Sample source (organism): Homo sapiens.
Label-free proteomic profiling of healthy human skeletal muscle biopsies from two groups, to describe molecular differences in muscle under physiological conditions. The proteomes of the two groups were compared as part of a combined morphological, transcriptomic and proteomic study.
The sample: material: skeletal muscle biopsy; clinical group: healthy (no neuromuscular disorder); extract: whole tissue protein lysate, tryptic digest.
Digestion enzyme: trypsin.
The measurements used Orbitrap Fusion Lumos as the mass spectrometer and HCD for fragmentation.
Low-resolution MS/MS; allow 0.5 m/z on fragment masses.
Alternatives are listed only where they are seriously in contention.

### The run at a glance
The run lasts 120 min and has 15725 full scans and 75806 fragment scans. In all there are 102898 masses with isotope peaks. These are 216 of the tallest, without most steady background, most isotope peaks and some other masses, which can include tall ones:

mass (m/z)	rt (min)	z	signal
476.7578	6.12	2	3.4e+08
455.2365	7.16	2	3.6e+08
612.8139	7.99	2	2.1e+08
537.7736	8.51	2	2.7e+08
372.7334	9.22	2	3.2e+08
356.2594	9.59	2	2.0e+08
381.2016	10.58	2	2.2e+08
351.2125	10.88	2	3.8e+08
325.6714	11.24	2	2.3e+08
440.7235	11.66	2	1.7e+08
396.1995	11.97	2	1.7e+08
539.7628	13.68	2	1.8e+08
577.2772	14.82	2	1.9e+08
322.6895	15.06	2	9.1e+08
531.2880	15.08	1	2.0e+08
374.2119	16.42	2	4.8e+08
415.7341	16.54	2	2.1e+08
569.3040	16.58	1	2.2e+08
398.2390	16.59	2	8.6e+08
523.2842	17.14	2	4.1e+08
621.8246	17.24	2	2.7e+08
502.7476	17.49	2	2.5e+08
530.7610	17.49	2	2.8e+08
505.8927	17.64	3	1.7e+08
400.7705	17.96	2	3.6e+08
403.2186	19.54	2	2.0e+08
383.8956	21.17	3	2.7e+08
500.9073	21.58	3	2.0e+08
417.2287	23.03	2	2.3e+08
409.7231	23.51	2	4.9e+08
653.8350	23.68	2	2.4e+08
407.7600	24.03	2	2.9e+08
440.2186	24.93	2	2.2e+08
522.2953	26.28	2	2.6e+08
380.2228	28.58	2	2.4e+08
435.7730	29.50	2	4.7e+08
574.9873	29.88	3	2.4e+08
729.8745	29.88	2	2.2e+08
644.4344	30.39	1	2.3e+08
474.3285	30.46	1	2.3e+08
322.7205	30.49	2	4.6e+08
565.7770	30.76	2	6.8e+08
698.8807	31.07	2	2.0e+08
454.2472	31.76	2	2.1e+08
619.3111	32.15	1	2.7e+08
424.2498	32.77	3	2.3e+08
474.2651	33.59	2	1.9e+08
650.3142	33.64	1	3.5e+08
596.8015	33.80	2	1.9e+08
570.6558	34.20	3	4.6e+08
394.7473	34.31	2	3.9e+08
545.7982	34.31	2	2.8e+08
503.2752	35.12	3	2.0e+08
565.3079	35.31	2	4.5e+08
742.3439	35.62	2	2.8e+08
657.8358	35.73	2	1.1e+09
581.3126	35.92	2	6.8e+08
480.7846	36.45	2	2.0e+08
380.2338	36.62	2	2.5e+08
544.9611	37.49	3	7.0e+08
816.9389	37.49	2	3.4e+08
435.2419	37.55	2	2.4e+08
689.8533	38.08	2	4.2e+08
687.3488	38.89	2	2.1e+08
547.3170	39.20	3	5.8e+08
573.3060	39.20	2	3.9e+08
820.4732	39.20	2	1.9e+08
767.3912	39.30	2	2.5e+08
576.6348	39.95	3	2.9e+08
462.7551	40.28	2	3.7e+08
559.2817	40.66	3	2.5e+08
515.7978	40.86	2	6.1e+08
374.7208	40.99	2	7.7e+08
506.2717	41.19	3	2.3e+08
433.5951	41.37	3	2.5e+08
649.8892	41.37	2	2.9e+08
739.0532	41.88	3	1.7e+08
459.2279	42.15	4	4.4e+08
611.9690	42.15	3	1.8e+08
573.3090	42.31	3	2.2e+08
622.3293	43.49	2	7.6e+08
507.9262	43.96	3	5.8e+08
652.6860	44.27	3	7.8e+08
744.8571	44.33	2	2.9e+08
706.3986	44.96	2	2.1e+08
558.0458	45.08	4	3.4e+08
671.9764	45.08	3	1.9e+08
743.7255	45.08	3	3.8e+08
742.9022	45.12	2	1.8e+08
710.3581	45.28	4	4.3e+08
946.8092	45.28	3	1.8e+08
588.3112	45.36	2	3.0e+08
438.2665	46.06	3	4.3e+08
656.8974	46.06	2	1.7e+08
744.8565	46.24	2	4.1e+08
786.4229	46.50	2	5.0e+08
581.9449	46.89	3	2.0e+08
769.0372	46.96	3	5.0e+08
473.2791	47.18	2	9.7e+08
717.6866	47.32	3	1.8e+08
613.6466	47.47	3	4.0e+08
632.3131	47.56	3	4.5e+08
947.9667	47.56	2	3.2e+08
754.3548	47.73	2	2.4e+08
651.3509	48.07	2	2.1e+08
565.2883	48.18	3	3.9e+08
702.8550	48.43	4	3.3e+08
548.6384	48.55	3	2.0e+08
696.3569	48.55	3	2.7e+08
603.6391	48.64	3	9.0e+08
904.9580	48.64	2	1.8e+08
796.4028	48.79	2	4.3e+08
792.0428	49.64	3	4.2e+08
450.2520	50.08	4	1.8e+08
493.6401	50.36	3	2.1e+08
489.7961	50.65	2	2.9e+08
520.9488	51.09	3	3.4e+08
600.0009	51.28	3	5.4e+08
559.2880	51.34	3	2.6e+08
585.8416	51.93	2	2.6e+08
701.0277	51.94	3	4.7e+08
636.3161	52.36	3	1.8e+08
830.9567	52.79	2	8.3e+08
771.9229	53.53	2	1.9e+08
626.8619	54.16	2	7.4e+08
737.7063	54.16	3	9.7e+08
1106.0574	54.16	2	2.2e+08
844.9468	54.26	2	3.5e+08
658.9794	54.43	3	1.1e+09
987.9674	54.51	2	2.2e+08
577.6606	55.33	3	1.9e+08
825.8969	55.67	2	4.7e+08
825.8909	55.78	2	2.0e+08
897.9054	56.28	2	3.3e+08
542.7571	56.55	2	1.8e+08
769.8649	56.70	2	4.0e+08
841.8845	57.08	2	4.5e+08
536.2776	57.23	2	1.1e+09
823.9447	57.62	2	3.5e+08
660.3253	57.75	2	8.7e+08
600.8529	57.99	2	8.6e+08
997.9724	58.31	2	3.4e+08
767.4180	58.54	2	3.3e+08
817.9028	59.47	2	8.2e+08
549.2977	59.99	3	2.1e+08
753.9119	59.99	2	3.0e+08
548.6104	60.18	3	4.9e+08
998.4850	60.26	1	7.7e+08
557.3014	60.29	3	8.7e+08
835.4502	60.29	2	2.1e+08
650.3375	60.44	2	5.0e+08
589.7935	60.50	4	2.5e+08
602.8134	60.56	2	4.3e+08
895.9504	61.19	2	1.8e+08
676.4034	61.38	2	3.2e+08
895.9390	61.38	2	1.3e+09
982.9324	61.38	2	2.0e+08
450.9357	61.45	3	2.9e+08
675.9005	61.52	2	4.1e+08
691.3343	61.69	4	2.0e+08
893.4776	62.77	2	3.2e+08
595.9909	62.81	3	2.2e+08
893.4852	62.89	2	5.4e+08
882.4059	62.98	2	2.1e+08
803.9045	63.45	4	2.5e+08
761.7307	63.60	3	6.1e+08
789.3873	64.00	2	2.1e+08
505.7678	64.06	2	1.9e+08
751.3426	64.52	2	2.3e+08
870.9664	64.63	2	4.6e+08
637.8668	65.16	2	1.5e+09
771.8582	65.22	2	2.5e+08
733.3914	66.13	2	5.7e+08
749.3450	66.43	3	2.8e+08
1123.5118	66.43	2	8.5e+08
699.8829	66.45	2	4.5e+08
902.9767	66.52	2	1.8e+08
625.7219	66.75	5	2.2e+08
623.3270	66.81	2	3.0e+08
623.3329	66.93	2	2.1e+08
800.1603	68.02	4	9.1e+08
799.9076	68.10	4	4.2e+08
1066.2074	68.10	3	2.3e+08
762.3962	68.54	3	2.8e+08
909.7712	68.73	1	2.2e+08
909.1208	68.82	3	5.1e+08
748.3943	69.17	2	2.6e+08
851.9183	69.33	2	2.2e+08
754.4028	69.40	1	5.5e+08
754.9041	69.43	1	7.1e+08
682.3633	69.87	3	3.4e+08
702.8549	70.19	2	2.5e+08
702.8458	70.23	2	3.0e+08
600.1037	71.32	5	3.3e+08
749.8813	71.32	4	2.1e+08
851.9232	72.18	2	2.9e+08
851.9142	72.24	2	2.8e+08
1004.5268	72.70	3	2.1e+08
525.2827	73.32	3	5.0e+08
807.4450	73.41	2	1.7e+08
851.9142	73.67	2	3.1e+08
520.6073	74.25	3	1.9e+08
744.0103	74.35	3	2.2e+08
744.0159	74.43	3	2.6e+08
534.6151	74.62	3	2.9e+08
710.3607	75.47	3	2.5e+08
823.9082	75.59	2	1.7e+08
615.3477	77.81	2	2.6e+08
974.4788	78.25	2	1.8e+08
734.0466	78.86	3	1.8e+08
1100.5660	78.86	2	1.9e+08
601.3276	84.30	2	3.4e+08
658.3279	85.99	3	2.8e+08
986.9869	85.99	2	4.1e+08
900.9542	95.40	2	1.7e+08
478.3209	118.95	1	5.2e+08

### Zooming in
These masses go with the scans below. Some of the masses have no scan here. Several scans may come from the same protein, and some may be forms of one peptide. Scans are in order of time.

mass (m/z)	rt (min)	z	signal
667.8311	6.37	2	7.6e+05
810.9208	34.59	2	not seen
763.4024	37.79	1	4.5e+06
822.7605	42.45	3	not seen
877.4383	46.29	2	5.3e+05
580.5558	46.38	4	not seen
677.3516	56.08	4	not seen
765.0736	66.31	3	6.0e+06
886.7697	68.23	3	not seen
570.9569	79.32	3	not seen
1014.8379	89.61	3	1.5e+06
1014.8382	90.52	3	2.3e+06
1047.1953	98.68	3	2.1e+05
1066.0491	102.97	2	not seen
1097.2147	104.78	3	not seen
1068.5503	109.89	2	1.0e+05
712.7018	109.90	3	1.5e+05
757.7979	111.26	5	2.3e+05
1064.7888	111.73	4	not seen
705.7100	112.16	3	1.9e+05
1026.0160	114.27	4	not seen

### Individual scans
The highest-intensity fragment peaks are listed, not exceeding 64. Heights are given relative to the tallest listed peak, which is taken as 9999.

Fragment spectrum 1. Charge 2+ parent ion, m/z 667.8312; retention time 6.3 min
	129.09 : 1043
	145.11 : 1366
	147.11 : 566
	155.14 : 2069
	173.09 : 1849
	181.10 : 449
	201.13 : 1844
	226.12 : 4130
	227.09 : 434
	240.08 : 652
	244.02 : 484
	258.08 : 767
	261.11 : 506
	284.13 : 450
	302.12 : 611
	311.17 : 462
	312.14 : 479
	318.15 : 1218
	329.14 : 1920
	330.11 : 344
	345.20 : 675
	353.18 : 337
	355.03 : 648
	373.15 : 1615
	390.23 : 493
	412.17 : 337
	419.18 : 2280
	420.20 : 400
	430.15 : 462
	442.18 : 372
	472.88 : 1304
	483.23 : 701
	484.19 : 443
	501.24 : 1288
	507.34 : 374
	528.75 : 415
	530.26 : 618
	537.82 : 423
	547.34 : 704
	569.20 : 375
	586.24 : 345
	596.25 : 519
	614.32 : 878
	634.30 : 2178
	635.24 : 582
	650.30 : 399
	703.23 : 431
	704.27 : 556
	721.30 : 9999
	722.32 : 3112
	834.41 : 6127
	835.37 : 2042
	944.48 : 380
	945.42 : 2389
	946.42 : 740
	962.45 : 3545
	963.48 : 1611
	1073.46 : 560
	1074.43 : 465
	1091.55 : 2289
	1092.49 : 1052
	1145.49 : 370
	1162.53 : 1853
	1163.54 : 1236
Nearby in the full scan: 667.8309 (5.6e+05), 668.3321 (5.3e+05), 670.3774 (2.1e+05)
Sequence: ATAEQISSQTGNK 0.99
Source protein: 2,4-dienoyl-CoA reductase [(3E)-enoyl-CoA-producing], mitochondrial (DECR1, Q16698)
Assigned peaks: y7 721.30; y8 834.41; b3-H2O 226.12; y9 962.45; y7 iso1 722.32; y9-NH3 945.42; y10 1091.55; y4 419.18; y6 634.30; b2-H2O 155.14; y8 iso1 835.37; y11 1162.53; b2 173.09; b4 373.15; y9 iso1 963.48; a2 145.11; y9-H2O^2 472.88; b5 501.24; y11 iso1 1163.54; y3 318.15; y10 iso1 1092.49; y1-H2O 129.09; b6 614.32; y9-NH3 iso1 946.42; y5 547.34; b5-H2O 483.23; a4 345.20; y5-NH3 530.26; y6 iso1 635.24; y1 147.11; y10-H2O 1073.46; y7-NH3 704.27; b6-H2O 596.25; y2 261.11; y7-H2O 703.23; y4 iso1 420.20; y9-H2O 944.48; y11-NH3 1145.49

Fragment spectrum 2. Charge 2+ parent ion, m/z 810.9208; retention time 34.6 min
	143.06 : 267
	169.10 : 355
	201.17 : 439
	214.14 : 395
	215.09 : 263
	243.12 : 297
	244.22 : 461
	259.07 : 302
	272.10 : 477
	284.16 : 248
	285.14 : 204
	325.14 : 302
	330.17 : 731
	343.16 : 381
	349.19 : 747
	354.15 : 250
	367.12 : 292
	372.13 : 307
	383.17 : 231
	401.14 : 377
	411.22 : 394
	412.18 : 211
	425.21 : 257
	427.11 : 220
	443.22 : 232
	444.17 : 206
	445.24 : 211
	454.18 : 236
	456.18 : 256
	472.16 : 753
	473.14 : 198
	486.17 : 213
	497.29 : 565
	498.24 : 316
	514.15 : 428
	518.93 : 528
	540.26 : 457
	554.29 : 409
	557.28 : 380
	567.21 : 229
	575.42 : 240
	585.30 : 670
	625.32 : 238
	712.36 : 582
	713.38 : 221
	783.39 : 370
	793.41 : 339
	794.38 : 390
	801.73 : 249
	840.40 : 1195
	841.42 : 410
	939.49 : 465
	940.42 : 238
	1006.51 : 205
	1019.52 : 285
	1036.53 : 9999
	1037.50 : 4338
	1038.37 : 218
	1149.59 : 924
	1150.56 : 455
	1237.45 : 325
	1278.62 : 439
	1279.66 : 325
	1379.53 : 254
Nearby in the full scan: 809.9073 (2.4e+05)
Sequence: AAAEELPVGASAGPQPR 0.99
Source protein: Beta-taxilin (TXLNB, Q8N3L3)
Assigned peaks: y11 1036.53; y11 iso1 1037.50; y9 840.40; y12 1149.59; b5 472.16; b6 585.30; y7 712.36; y4 497.29; y2 272.10; y10 939.49; y12 iso1 1150.56; y13 1278.62; y9 iso1 841.42; y5 554.29; b3 214.14; b4 343.16; a6 557.28; y8 783.39; y13 iso1 1279.66; b4-H2O 325.14; y11-NH3 1019.52; b2 143.06; y12^2 575.42; y10 iso1 940.42; y6 625.32; b5-H2O 454.18; b6-H2O 567.21; y7 iso1 713.38; b5 iso1 473.14

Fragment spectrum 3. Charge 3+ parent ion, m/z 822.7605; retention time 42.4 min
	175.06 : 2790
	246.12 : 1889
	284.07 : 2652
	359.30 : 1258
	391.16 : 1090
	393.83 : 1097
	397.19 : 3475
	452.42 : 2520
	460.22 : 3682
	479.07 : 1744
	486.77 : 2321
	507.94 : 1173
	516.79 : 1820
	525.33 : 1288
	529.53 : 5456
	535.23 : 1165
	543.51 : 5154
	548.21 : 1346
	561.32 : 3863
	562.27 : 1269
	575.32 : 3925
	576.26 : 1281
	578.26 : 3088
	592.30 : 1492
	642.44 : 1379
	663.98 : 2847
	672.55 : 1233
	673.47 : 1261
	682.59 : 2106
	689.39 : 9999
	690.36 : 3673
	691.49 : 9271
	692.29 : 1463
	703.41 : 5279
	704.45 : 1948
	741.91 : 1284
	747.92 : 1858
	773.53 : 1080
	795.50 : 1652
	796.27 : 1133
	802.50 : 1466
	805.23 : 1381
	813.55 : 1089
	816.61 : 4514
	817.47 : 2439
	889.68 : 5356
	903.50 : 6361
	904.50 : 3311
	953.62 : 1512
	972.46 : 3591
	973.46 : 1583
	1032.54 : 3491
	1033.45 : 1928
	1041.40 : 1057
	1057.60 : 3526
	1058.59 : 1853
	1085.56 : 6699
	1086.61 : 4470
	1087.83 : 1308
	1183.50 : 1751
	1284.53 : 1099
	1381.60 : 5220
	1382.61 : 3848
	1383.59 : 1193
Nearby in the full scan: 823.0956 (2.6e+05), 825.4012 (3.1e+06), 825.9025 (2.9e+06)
Sequence: RYAGLKPGELPTC[+47.9847]ESLKDTIAR 0.90
Source protein: Phosphoglycerate mutase 2 (PGAM2, P15259)
Assigned peaks: b6 689.39; y12^2 691.49; b10 1085.56; y8 903.50; y16^2 889.68; y6 703.41; y12 1381.60; b10^2 543.51; y7 816.61; b10 iso1 1086.61; y5 575.32; b5 561.32; y12 iso1 1382.61; y4 460.22; b6 iso1 690.36; b9 972.46; a10 1057.60; y9 1032.54; y8 iso1 904.50; y1 175.06; y8^2 452.42; y7 iso1 817.47; b9^2 486.77; y6 iso1 704.45; y9 iso1 1033.45; y2 246.12; y13^2 747.92; y9^2 516.79; y10 1183.50; b13^3 479.07; b9 iso1 973.46; y17^2 953.62; b11^2 or y10^2 592.30; b12^2 642.44; y5 iso1 576.26; b5 iso1 562.27; y3 359.30; y11 1284.53; b7^2 393.83; b3 391.16; b14-H2O^2 773.53

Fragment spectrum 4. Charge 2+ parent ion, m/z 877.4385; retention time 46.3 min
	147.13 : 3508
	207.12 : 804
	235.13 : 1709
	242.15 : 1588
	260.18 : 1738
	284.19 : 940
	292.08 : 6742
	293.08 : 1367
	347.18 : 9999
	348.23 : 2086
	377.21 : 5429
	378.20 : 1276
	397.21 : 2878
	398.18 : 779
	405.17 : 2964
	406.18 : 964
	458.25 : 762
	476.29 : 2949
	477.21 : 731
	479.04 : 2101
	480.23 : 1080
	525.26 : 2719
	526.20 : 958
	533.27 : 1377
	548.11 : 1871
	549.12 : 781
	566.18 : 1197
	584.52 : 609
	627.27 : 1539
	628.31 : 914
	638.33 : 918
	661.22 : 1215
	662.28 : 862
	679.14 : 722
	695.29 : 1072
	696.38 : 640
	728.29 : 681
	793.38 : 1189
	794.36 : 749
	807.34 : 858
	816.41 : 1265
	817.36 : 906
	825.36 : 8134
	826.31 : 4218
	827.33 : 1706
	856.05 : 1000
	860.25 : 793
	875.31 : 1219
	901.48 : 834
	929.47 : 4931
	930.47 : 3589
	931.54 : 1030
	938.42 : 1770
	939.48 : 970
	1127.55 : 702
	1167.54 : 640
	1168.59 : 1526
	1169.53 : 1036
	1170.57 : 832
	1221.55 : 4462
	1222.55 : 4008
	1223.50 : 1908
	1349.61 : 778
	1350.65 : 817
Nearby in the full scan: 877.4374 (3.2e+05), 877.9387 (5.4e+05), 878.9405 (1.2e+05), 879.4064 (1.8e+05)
Sequence: YAGLKPGELPTC[+47.9847]ESLK 0.90
Source protein: Phosphoglycerate mutase 2 (PGAM2, P15259)
Assigned peaks: y3 347.18; y7 825.36; b3 292.08; a4 377.21; b9 929.47; y11 1221.55; y7 iso1 826.31; y11 iso1 1222.55; b9 iso1 930.47; y1 147.13; b4 405.17; y4 476.29; y9-H2O^2 525.26; y8 938.42; y2 260.18; b2 235.13; y2-H2O 242.15; y5 627.27; b5 533.27; b8 816.41; y8 iso1 939.48; b4 iso1 406.18; y7-H2O 807.34; a9 901.48; y12 iso1 1350.65; a2 207.12; y12 1349.61; y4-H2O 458.25; y4 iso1 477.21; b11 1127.55; y6 728.29

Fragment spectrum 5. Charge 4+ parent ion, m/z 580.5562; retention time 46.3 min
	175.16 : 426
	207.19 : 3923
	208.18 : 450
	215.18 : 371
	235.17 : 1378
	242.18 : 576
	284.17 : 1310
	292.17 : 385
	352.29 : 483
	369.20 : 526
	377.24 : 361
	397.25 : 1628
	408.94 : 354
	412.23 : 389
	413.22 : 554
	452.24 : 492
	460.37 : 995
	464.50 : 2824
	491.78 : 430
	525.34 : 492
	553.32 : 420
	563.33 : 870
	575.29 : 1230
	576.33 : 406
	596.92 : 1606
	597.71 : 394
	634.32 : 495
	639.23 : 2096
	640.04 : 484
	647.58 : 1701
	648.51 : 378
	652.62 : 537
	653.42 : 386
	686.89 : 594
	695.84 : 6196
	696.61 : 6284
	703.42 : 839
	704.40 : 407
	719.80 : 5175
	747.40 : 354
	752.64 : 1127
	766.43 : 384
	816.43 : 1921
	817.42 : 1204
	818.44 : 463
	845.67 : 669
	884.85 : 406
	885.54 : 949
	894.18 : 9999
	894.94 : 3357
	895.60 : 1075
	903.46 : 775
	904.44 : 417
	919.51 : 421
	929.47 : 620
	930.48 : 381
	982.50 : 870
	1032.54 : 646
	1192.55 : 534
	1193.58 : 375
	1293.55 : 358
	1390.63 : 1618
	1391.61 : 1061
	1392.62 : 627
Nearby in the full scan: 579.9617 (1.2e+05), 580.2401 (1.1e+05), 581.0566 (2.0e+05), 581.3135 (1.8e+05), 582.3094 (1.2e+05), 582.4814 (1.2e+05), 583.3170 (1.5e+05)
Compared with scan 3, the neutral mass is about 147.06 Da lighter. The peaks in common include scan 3's y1, y4, y5, y6, y8, y8^2 and y9.
Sequence: YAGLKPGELPTC[+57.0215]ESLKDTIAR 0.99
Source protein: Phosphoglycerate mutase 2 (PGAM2, P15259)
Assigned peaks: y16^2 894.18; y12^2 or y19^3 695.84; y20^3 719.80; a2 207.19; y12^3 464.50; y17^3 639.23; y7 or b8 816.43; y11^2 647.58; y12 1390.63; y10^2 596.92; b2 235.17; y5 575.29; y13^2 or b14^2 752.64; y12 iso1 1391.61; y4 460.37; y8-H2O or y16-NH3^2 885.54; y6 703.42; y8 903.46; y15^2 845.67; y9 1032.54; b9 929.47; y10 1192.55; y8^2 452.24; y6^2 352.29; y1 175.16; y8 iso1 904.44; y6 iso1 704.40; y5 iso1 576.33; b3 292.17; y10 iso1 1193.58; a4 377.24; y11 1293.55

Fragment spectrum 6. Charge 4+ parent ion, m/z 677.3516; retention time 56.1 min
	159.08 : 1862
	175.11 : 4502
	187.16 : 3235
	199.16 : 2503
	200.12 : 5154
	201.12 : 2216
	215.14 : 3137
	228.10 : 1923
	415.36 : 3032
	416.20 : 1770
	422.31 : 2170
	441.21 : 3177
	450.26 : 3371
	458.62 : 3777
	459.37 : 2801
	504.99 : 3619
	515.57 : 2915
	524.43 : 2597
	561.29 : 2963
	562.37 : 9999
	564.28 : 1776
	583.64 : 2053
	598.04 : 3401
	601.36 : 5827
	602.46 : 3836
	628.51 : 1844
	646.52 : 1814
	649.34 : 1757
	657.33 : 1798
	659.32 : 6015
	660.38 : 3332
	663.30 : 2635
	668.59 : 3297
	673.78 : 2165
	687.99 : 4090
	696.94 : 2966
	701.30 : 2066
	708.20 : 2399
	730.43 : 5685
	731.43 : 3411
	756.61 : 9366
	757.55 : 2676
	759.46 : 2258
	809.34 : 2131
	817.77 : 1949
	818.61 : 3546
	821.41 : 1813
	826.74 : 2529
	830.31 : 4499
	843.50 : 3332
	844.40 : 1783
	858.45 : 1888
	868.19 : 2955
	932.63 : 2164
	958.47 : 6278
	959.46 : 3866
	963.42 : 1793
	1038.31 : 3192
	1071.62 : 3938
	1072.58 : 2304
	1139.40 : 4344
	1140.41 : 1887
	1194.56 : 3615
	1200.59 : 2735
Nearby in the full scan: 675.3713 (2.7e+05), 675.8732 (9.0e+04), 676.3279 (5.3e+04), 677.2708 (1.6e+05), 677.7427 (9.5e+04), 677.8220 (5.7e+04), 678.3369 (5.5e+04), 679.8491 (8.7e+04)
Sequence: NLAHQHQSMFPTLEIDIEGQLKR via the M+1 peak 0.90
Source protein: Adenylosuccinate synthetase isozyme 1 (ADSS1, Q8N142)
Assigned peaks: y13^2 756.61; y8 958.47; y5 601.36; y6 730.43; a2 200.12; y1 175.11; y14^2 830.31; b12-H2O^2 687.99; y9 1071.62; y8 iso1 959.46; y13^3 504.99; b10 1194.56; y6 iso1 731.43; y7 843.50; b7^2 415.36; b12^2 696.94; y10 1200.59; b9^2 524.43; y12^2 708.20; y9 iso1 1072.58; y7^2 422.31; b14-NH3^2 or b14-H2O^2 809.34; b6 701.30; b14^2 817.77; b2 228.10; b11^2 646.52; y11^2 657.33; y7 iso1 844.40; b5 564.28

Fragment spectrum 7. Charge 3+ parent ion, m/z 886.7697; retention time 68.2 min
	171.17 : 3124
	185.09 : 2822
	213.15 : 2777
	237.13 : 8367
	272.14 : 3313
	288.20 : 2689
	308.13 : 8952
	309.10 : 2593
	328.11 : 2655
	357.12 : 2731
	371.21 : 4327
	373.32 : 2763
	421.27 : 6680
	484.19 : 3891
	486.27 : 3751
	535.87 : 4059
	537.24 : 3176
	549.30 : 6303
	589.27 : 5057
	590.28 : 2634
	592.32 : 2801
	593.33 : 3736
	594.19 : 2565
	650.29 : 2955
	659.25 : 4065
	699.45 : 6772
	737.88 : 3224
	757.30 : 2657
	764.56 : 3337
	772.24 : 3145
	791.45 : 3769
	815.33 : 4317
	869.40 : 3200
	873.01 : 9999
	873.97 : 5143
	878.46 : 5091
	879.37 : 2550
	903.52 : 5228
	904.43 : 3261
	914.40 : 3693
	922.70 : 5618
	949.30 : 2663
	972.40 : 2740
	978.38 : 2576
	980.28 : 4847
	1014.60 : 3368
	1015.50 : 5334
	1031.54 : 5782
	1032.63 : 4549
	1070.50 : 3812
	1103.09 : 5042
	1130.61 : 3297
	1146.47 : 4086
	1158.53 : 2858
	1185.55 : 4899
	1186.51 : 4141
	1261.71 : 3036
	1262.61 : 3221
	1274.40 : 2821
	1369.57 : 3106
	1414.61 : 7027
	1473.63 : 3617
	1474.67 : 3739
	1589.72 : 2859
Sequence: VHAIQC[+47.9847]DVRDPDMVQNTVSELIK 0.90
Source protein: 2,4-dienoyl-CoA reductase [(3E)-enoyl-CoA-producing], mitochondrial (DECR1, Q16698)
Assigned peaks: y15^2 873.01; b3 308.13; b2 237.13; b12^2 699.45; b4 421.27; b5 549.30; y9 1031.54; y16^2 922.70; y8 903.52; b15^2 878.46; y5 589.27; b10 1185.55; y17^2 980.28; y9 iso1 1032.63; b7 815.33; b10 iso1 1186.51; b9^2 535.87; b9 1070.50; y13 iso1 1474.67; b10^2 593.33; b8 914.40; y13 1473.63; y10 1130.61; y8 iso1 904.43; y13^2 737.88; y11 1261.71; y3 373.32; y5 iso1 590.28

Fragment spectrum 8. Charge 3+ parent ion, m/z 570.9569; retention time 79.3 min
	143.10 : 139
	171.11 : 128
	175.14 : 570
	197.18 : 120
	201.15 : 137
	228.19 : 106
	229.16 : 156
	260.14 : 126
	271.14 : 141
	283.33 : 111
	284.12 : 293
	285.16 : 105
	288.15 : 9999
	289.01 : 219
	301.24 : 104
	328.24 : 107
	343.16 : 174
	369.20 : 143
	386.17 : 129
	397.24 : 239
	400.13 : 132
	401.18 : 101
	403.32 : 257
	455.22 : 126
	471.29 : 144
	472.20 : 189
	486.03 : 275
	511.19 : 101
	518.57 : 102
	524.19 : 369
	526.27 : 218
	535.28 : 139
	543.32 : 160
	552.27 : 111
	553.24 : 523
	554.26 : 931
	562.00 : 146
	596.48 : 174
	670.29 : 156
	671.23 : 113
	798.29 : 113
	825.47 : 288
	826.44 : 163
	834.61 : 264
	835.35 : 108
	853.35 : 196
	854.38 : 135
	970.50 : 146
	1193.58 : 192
Sequence: unidentified

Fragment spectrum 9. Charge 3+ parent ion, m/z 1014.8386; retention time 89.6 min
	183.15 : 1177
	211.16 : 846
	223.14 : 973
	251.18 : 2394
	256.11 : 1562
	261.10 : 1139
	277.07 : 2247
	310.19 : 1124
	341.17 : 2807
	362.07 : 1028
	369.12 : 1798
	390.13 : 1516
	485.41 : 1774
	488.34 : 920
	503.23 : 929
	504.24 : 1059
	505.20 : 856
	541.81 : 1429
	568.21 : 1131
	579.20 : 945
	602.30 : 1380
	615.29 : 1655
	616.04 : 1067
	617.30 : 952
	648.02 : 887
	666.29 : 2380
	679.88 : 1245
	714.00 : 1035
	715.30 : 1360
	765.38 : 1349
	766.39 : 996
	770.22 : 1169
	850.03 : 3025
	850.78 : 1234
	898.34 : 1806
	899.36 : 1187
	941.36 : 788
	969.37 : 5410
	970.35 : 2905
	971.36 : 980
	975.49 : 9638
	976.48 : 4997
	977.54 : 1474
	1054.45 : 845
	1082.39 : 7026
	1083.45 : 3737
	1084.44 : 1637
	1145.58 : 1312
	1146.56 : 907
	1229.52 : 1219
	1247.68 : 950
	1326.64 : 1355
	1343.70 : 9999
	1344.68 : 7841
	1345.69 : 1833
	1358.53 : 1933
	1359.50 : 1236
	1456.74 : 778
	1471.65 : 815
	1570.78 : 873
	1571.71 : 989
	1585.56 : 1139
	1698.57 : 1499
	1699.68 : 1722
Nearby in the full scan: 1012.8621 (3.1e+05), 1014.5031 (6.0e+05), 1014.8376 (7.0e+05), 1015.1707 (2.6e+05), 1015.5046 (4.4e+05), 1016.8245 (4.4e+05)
Sequence: HLEGMSDQAIM[+15.9949]ELNLPTGIPIVYELNK via the M+1 peak 0.50 or HLEGMSDQAIM[+15.9949]ELN[+0.9840]LPTGIPIVYELNK 0.20
The 1 Da shift has two readings: isotope or deamidation.
Source protein: Phosphoglycerate mutase 2 (PGAM2, P15259), if the peptide is right
Assigned peaks, taking the likeliest candidate: y12 1343.70; y8 975.49; y12 iso1 1344.68; b10 1082.39; b9 969.37; y8 iso1 976.48; b10 iso1 1083.45; b15^2 850.03; b9 iso1 970.35; b2 251.18; y5 666.29; b12 1358.53; b8 or b16^2 898.34; b9^2 485.41; b11^2 615.29; b10^2 541.81; y12-NH3 1326.64; y6 765.38; y10 1145.58; b12^2 679.88; b12 iso1 1359.50; b11 1229.52; b7 770.22; y2 261.10; b14 1585.56; b5 568.21; b3-H2O 362.07; y14 iso1 1571.71; a2 223.14; y4 503.23; y8^2 488.34; y10 iso1 1146.56; y14 1570.78; a10 1054.45; b13 1471.65; a9 941.36; y13 1456.74

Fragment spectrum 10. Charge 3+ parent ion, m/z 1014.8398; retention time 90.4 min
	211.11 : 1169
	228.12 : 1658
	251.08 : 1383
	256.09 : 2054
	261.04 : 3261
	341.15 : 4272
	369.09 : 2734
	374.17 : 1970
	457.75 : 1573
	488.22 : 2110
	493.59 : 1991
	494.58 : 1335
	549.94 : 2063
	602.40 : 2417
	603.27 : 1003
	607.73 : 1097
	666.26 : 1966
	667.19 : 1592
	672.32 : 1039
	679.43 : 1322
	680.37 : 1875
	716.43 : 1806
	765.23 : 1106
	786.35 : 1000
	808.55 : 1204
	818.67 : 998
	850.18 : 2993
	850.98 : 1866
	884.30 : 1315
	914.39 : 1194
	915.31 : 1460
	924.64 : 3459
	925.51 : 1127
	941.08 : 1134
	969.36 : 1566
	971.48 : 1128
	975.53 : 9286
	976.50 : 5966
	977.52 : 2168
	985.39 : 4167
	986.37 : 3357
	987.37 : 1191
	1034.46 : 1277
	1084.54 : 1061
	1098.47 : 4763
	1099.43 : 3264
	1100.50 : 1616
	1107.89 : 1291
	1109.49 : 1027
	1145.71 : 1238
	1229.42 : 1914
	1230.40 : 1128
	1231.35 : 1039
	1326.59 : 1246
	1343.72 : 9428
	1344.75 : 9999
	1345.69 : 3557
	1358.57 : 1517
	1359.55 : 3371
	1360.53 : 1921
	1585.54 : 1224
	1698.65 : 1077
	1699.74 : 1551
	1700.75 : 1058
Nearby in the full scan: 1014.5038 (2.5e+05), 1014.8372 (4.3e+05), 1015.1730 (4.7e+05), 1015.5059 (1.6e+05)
Sequence: HLEGM[+15.9949]SDQAIMELN[+0.9840]LPTGIPIVYELNK 0.50 or HLEGM[+15.9949]SDQ[+0.9840]AIMELNLPTGIPIVYELNK 0.20 or HLEGM[+15.9949]SDQAIMELNLPTGIPIVYELNK via the M+1 peak 0.10
Source protein: Phosphoglycerate mutase 2 (PGAM2, P15259)
Assigned peaks, taking the likeliest candidate: y12 1343.72; y8 975.53; y8 iso1 976.50; b10 1098.47; b9 985.39; b10 iso1 1099.43; y2 261.04; y8^2 488.22; b10^2 549.94; y3 374.17; y5 666.26; b11 1229.42; b8^2 457.75; b18-NH3^2 or b18-H2O^2 969.36; b15 1699.74; b12 1358.57; b2 251.08; b19^2 1034.46; y10 1145.71; b8 914.39; b11 iso1 1230.40; y6 765.23; b15 iso1 1700.75; y12^2 672.32; b7 or y14^2 786.35

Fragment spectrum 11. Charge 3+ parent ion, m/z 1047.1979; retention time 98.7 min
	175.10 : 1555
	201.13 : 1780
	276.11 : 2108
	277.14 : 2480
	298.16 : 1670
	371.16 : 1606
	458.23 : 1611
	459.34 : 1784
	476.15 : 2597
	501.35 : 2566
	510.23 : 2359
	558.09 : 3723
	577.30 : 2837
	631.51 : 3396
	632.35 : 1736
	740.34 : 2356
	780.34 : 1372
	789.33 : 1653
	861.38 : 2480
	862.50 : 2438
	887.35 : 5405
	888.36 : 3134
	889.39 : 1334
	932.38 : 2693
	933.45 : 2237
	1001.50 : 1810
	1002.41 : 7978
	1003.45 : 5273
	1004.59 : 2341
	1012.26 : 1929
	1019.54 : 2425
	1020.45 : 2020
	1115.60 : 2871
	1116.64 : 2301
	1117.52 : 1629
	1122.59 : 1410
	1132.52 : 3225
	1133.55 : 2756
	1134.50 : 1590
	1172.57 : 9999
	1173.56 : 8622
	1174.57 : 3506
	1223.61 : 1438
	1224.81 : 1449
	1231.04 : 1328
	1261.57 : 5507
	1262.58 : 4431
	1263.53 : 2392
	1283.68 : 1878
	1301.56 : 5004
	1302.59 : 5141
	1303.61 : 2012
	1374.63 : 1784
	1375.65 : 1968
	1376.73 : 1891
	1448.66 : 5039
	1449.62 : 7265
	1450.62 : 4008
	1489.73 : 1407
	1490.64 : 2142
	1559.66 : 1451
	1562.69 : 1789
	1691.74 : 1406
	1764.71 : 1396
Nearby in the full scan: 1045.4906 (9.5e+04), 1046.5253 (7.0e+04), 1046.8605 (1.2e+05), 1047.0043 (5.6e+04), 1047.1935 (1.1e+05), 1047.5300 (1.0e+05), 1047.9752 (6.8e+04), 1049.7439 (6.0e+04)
Sequence: RTLSSSTQASIEIDSLYEGVDFYTSITR 0.90
Source protein: Heat shock-related 70 kDa protein 2 (HSPA2, P54652)
Assigned peaks: y8 1002.41; b12 1261.57; y7 887.35; y8 iso1 1003.45; b12 iso1 1262.58; y12 1450.62; b12^2 631.51; b11 1132.52; y7 iso1 888.36; y5 577.30; b11 iso1 1133.55; b9 932.38; y4 476.15; b8 861.38; b10 1019.54; b10^2 510.23; y6 740.34; y2 276.11; b10-H2O 1001.50; b13 1374.63; b15^2 789.33; b4 458.23; b3 371.16; y1 175.10; b15-NH3 1559.66; b14 1489.73; b15-NH3^2 or b15-H2O^2 780.34

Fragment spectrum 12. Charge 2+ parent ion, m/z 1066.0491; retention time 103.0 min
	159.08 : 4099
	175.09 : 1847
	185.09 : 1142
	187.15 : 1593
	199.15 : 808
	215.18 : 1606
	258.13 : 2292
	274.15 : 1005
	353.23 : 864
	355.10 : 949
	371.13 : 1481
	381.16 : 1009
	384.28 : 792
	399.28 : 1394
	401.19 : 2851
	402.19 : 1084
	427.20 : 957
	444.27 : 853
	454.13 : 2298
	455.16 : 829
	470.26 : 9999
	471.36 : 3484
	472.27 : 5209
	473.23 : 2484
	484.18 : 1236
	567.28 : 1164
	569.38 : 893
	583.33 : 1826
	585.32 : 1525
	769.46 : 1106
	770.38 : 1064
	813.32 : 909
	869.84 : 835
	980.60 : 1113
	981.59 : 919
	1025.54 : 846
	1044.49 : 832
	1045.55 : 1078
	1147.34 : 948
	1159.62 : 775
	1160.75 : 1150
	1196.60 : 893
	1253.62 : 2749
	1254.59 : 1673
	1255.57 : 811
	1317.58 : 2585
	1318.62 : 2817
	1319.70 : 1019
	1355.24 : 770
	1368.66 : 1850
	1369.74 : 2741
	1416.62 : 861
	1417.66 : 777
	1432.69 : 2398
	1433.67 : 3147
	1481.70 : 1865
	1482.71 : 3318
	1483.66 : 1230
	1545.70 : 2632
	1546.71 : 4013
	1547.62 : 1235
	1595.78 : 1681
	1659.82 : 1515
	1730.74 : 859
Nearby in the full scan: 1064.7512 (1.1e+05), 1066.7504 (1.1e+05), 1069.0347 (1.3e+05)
Sequence: TLWAILDGTDQ[+0.9840]M[+15.9949]WLPVVR 0.90
Source protein: Phosphoglycerate mutase 2 (PGAM2, P15259)
Assigned peaks: y4 470.26; b4 472.27; imm. W 159.08; y13 1546.71; y4 iso1 471.36; y12 1433.67; b3 401.19; y11 1318.62; b4-H2O 454.13; y1 175.09; y5 583.33; b2 215.18; a2 187.15; b5 585.32; y14 1659.82; y13 iso1 1547.62; b5-H2O 567.28; y6 769.46; b3 iso1 402.19; y8 1045.55; y11 iso1 1319.70; y2 274.15; b7 813.32; y12-NH3 1416.62; y15 or a15 1730.74; a4 444.27; b4-H2O iso1 455.16; b3-NH3 384.28; y12-NH3 iso1 1417.66

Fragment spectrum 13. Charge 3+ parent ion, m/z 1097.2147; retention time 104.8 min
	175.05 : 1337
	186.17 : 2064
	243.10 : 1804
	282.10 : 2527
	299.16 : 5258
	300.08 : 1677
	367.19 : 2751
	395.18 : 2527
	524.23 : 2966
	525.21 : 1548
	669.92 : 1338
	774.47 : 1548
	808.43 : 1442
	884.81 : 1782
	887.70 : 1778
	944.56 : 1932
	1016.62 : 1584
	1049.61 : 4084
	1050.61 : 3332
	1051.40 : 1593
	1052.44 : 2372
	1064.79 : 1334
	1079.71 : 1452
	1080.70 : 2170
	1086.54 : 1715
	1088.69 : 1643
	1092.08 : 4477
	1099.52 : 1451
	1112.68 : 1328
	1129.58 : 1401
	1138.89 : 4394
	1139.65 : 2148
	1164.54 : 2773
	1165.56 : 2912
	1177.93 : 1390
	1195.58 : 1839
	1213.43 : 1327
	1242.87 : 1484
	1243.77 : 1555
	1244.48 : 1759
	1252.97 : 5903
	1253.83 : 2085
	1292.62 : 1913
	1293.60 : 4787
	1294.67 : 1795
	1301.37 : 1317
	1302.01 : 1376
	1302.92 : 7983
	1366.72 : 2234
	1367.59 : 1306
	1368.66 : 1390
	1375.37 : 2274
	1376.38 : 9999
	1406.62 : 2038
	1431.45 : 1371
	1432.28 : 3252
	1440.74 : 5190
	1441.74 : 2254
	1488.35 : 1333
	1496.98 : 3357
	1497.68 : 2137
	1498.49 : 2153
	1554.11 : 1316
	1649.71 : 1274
Sequence: QGLLEFVDITATNHTNEIQDYLQ[+0.9840]QLTGAR 0.50 or QGLLEFVDITATNHTNEIQDYLQQ[+0.9840]LTGAR 0.40
The fragments leave the site open.
Source protein: Glutaredoxin-1 (GLRX, P35754)
Assigned peaks, taking the likeliest candidate: b3 299.16; y11 1293.60; b5-NH3 524.23; y10 1165.56; b3-NH3 282.10; b4-NH3 395.18; y18^2 1052.44; y24^2 1375.37; b2 186.17; y12 1406.62; y16^2 944.56; y23-H2O^2 1292.62; y11 iso1 1294.67; y8 887.70; y7 774.47; b10-NH3 1099.52; y23^2 1302.01; y1 175.05; y14 1649.71

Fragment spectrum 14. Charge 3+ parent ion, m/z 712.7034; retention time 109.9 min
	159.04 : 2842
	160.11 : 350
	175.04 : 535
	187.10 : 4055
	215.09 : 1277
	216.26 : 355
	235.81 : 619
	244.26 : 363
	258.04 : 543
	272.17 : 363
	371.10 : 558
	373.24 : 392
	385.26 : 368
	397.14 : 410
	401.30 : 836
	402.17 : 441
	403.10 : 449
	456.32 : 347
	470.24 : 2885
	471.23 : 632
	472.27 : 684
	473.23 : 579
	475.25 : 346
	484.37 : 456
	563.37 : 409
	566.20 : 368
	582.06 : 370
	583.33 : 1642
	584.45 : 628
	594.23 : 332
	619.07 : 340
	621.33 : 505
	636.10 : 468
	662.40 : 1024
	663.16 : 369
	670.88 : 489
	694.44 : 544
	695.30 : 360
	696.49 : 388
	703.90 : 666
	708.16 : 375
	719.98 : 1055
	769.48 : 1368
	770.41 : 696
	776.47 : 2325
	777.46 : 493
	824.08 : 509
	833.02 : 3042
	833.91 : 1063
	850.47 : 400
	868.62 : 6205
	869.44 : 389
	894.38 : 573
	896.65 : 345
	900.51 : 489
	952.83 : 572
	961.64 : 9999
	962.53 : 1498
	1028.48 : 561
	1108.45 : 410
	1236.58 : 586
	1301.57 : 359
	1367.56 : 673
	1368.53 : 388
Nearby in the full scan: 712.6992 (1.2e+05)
Against scan 12, this peptide measures about 5.00 Da heavier. The peaks in common include scan 12's b2, b3, b4, y1, y4, y5 and y6.
Sequence: TLWAILDGTDQMWLPVVR + a sodium ion in place of a proton (+21.982 Da) (site open) 0.90
Source protein: Phosphoglycerate mutase 2 (PGAM2, P15259)
Assigned peaks: y16^2 961.64; y15^2 868.62; a2 187.10; y14^2 833.02; y4 470.24; imm. W 159.04; y13^2 776.47; y5 583.33; y6 769.48; b2 215.09; y12^2 719.98; y11^2 662.40; b3 401.30; y6 iso1 770.41; b4 472.27; b12 1367.56; y4 iso1 471.23; y5 iso1 584.45; y4^2 235.81; b11 1236.58; y8 1028.48; y1 175.04; y7 900.51; b10 1108.45; b12 iso1 1368.53; y6^2 385.26

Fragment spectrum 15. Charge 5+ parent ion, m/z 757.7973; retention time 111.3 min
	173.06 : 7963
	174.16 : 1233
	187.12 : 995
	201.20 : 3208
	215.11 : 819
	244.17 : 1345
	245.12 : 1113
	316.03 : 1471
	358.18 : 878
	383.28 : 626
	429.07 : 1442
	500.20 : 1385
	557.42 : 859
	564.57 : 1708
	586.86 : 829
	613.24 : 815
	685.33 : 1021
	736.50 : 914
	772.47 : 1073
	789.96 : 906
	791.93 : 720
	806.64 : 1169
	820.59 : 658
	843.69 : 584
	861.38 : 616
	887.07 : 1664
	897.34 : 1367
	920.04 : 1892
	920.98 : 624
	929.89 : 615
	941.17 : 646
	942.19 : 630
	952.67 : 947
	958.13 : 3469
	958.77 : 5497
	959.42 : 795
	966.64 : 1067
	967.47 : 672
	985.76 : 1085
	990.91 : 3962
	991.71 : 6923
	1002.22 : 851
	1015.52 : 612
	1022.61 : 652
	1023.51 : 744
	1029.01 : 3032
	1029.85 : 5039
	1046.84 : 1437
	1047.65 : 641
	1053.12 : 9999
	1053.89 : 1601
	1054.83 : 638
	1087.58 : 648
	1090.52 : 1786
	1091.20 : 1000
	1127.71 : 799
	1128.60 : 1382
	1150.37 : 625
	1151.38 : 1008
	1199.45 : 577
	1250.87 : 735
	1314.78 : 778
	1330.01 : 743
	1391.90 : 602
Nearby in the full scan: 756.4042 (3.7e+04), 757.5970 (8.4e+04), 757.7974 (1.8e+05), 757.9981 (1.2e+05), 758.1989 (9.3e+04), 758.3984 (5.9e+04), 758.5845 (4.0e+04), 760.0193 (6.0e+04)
Sequence: SLADELALVDVLEDKLKGEMMDLQHGSLFLQ[+0.9840]TPK 0.45 or SLADELALVDVLEDKLKGEMMDLQHGSLFLQTPK via the M+1 peak 0.40
The 1 Da shift has two readings: isotope or deamidation.
Source protein: L-lactate dehydrogenase B chain (LDHB, P07195)
Assigned peaks, taking the likeliest candidate: y28^3 1053.12; a2 or y3^2 173.06; y9 991.71; y25^3 958.77; y17-H2O^2 958.13; b2 201.20; y10 1128.60; y2 244.17; b15^2 or y21^3 806.64; y12^2 or b13^2 685.33; b21^2 1151.38; y23^2 1330.01; y19^2 1087.58

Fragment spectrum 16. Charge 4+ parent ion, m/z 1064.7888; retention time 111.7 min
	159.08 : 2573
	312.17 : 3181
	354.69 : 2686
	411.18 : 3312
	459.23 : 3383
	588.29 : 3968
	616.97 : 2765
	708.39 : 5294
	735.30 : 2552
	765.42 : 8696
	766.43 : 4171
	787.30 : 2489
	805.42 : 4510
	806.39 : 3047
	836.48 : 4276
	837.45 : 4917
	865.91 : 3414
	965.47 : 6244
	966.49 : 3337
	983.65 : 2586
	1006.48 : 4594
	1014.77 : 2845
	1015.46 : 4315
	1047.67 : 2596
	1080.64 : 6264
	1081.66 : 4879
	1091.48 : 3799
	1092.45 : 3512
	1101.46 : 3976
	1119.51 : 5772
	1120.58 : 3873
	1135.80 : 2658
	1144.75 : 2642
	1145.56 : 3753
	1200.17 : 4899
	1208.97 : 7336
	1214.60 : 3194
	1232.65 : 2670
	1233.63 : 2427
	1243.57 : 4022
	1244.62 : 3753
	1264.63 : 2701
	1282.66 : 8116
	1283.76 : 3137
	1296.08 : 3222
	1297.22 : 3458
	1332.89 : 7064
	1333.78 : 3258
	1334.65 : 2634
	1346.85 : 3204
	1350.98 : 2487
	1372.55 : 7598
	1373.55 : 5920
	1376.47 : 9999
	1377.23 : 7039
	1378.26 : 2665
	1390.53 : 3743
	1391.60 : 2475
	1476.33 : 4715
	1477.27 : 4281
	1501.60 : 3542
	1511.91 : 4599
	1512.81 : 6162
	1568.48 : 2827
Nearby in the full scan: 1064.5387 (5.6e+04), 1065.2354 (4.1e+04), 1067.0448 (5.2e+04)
Sequence: KYS[+27.9949]VWIGGSILASLSTFQQM[+15.9949]WISKQEYDEAGPSIVHR 0.55 or [+27.9949]-KYSVWIGGSILASLSTFQQM[+15.9949]WISKQEYDEAGPSIVHR 0.15 or KYSVWIGGS[+27.9949]ILASLSTFQQM[+15.9949]WISKQEYDEAGPSIVHR 0.10 or K[+27.9949]YSVWIGGSILASLSTFQQM[+15.9949]WISKQEYDEAGPSIVHR 0.05
The fragments leave the site open.
Source protein: Actin, alpha cardiac muscle 1 (ACTC1, P68032) (or a close relative)
Assigned peaks, taking the likeliest candidate: y7 765.42; y12 1372.55; y10 1080.64; y9 965.47; y26^2 1512.81; y12 iso1 1373.55; b10 1119.51; y6 708.39; b9 1006.48; b6 805.42; y8 836.48; y7 iso1 766.43; y11 1243.57; b10 iso1 1120.58; y19^2 1145.56; y11 iso1 1244.62; y9 iso1 966.49; y3 411.18; b21^2 or b11-H2O 1214.60; y2 312.17; b6 iso1 806.39; b11^2 616.97; y6^2 354.69; b11 1232.65; imm. W 159.08; b6-H2O 787.30; b11 iso1 1233.63

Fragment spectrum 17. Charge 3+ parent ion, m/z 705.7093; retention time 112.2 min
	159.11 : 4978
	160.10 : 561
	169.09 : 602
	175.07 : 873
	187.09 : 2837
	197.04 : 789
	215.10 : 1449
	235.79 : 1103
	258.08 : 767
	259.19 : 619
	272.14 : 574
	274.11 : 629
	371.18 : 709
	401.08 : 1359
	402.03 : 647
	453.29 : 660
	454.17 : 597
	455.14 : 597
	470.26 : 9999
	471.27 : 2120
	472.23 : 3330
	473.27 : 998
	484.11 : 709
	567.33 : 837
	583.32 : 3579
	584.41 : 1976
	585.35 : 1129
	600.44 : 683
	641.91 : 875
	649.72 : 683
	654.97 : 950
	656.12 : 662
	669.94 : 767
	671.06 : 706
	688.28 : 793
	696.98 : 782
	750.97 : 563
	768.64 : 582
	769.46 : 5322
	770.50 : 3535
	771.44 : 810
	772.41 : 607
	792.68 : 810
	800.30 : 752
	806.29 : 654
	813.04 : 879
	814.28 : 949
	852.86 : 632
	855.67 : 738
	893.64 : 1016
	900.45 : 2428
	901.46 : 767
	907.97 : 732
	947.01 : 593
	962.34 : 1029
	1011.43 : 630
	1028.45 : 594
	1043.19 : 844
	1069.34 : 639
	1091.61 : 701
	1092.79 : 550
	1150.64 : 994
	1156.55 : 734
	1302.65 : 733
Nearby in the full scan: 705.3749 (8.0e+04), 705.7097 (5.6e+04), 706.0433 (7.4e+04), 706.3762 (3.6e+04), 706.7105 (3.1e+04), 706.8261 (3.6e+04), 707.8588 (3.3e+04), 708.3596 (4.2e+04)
Sequence: TLWAILDGTDQMWLPVVR via the M+1 peak 0.90
Source protein: Phosphoglycerate mutase 2 (PGAM2, P15259)
Assigned peaks: y4 470.26; y6 769.46; imm. W 159.11; y5 583.32; b4 472.23; a2 or y3^2 187.09; y7 900.45; y4 iso1 471.27; b2 215.10; b3 401.08; y4^2 235.79; b4 iso1 473.27; y14-H2O^2 813.04; y1 175.07; b5-H2O 567.33; b2-H2O 197.04; y7 iso1 901.46; y4-NH3 453.29; y8-NH3 1011.43; y2 274.11; y8 1028.45

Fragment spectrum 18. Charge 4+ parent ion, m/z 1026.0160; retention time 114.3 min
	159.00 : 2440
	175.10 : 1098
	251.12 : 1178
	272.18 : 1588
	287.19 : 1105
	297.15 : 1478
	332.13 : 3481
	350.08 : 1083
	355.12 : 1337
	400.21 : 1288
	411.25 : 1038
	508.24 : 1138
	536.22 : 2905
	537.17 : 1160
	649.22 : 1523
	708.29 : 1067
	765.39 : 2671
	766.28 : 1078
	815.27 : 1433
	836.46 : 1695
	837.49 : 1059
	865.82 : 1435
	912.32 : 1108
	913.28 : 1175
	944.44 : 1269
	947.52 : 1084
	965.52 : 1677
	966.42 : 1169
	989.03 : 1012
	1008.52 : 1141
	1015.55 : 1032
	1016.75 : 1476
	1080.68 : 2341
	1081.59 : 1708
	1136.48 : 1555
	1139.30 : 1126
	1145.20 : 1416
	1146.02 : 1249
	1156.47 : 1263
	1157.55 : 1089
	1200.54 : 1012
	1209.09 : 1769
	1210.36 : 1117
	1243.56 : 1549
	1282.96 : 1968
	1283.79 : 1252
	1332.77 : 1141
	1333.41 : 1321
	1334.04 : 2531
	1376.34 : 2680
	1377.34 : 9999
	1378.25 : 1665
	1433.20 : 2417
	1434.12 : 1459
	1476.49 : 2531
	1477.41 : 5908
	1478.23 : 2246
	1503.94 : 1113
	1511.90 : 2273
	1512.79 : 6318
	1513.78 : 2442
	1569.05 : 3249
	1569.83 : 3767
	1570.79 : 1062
Sequence: YSVWIGGSILASLSTFQQM[+15.9949]WISKQEYDEAGPSIVHR via the M+1 peak 0.70 or YSVWIGGSILASLSTFQQM[+15.9949]WISKQ[+0.9840]EYDEAGPSIVHR 0.15
The 1 Da shift has two readings: isotope or deamidation.
Source protein: Actin, alpha cardiac muscle 1 (ACTC1, P68032) (or a close relative)
Assigned peaks, taking the likeliest candidate: y23^2 1377.34; y26^2 1512.79; y25^2 1477.41; b3-H2O 332.13; y27^2 1569.05; b4 536.22; y7 765.39; y22^2 1334.04; imm. W 159.00; y21^2 1282.96; y8 836.46; y9 965.52; b20^2 or y19-H2O^2 1136.48; y11 1243.56; b5 649.22; b2 251.12; y9 iso1 966.42; b4 iso1 537.17; a4 508.24; y1 175.10; y9-H2O 947.52; b3 350.08; y7 iso1 766.28; y6 708.29; y8 iso1 837.49; y3 411.25; y20-H2O^2 1200.54

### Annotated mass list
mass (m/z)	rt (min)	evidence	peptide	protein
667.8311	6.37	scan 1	ATAEQISSQTGNK	DECR1
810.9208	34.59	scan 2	AAAEELPVGASAGPQPR	TXLNB
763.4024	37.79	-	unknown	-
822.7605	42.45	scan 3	RYAGLKPGELPTC[+47.9847]ESLKDTIAR	PGAM2
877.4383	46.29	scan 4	YAGLKPGELPTC[+47.9847]ESLK	PGAM2
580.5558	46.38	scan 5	YAGLKPGELPTC[+57.0215]ESLKDTIAR	PGAM2
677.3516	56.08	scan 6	NLAHQHQSMFPTLEIDIEGQLKR via the M+1 peak	ADSS1
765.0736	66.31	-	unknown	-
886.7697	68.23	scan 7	VHAIQC[+47.9847]DVRDPDMVQNTVSELIK	DECR1
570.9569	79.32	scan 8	unknown	-
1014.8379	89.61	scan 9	HLEGMSDQAIM[+15.9949]ELNLPTGIPIVYELNK via the M+1 peak (uncertain)	PGAM2, if the peptide is right
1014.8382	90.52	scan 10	HLEGM[+15.9949]SDQAIMELN[+0.9840]LPTGIPIVYELNK (modification uncertain)	PGAM2
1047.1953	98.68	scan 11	RTLSSSTQASIEIDSLYEGVDFYTSITR	HSPA2
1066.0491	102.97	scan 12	TLWAILDGTDQ[+0.9840]M[+15.9949]WLPVVR	PGAM2
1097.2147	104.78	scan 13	QGLLEFVDITATNHTNEIQDYLQ[+0.9840]QLTGAR (site uncertain)	GLRX
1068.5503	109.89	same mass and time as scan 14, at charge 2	TLWAILDGTDQMWLPVVR with a sodium ion in place of a proton (+21.982 Da) (unlocalised)	PGAM2
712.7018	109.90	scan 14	TLWAILDGTDQMWLPVVR + a sodium ion in place of a proton (+21.982 Da) (site open)	PGAM2
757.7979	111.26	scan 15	SLADELALVDVLEDKLKGEMMDLQHGSLFLQ[+0.9840]TPK (uncertain)	LDHB
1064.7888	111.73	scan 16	KYS[+27.9949]VWIGGSILASLSTFQQM[+15.9949]WISKQEYDEAGPSIVHR (site uncertain)	ACTC1 (or a close relative)
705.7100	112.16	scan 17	TLWAILDGTDQMWLPVVR via the M+1 peak	PGAM2
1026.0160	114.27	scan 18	YSVWIGGSILASLSTFQQM[+15.9949]WISKQEYDEAGPSIVHR via the M+1 peak (uncertain)	ACTC1 (or a close relative)

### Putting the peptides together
- Scans 1 and 7: 2 peptides of 2,4-dienoyl-CoA reductase [(3E)-enoyl-CoA-producing], mitochondrial (DECR1, Q16698). These scans cover residues 98-133 of its 335 residues.
- Scans 3, 4, 5, 10, 12, 14 and 17: 5 peptides of Phosphoglycerate mutase 2 (PGAM2, P15259). These scans cover residues 66-83, 141-162 and 196-222 of its 253 residues. Scan 9 may belong here too.
- Scans 16 and 18: 2 peptides of Actin, alpha cardiac muscle 1 (ACTC1, P68032). These scans cover residues 338-374 of its 377 residues. Each could also come from a close relative.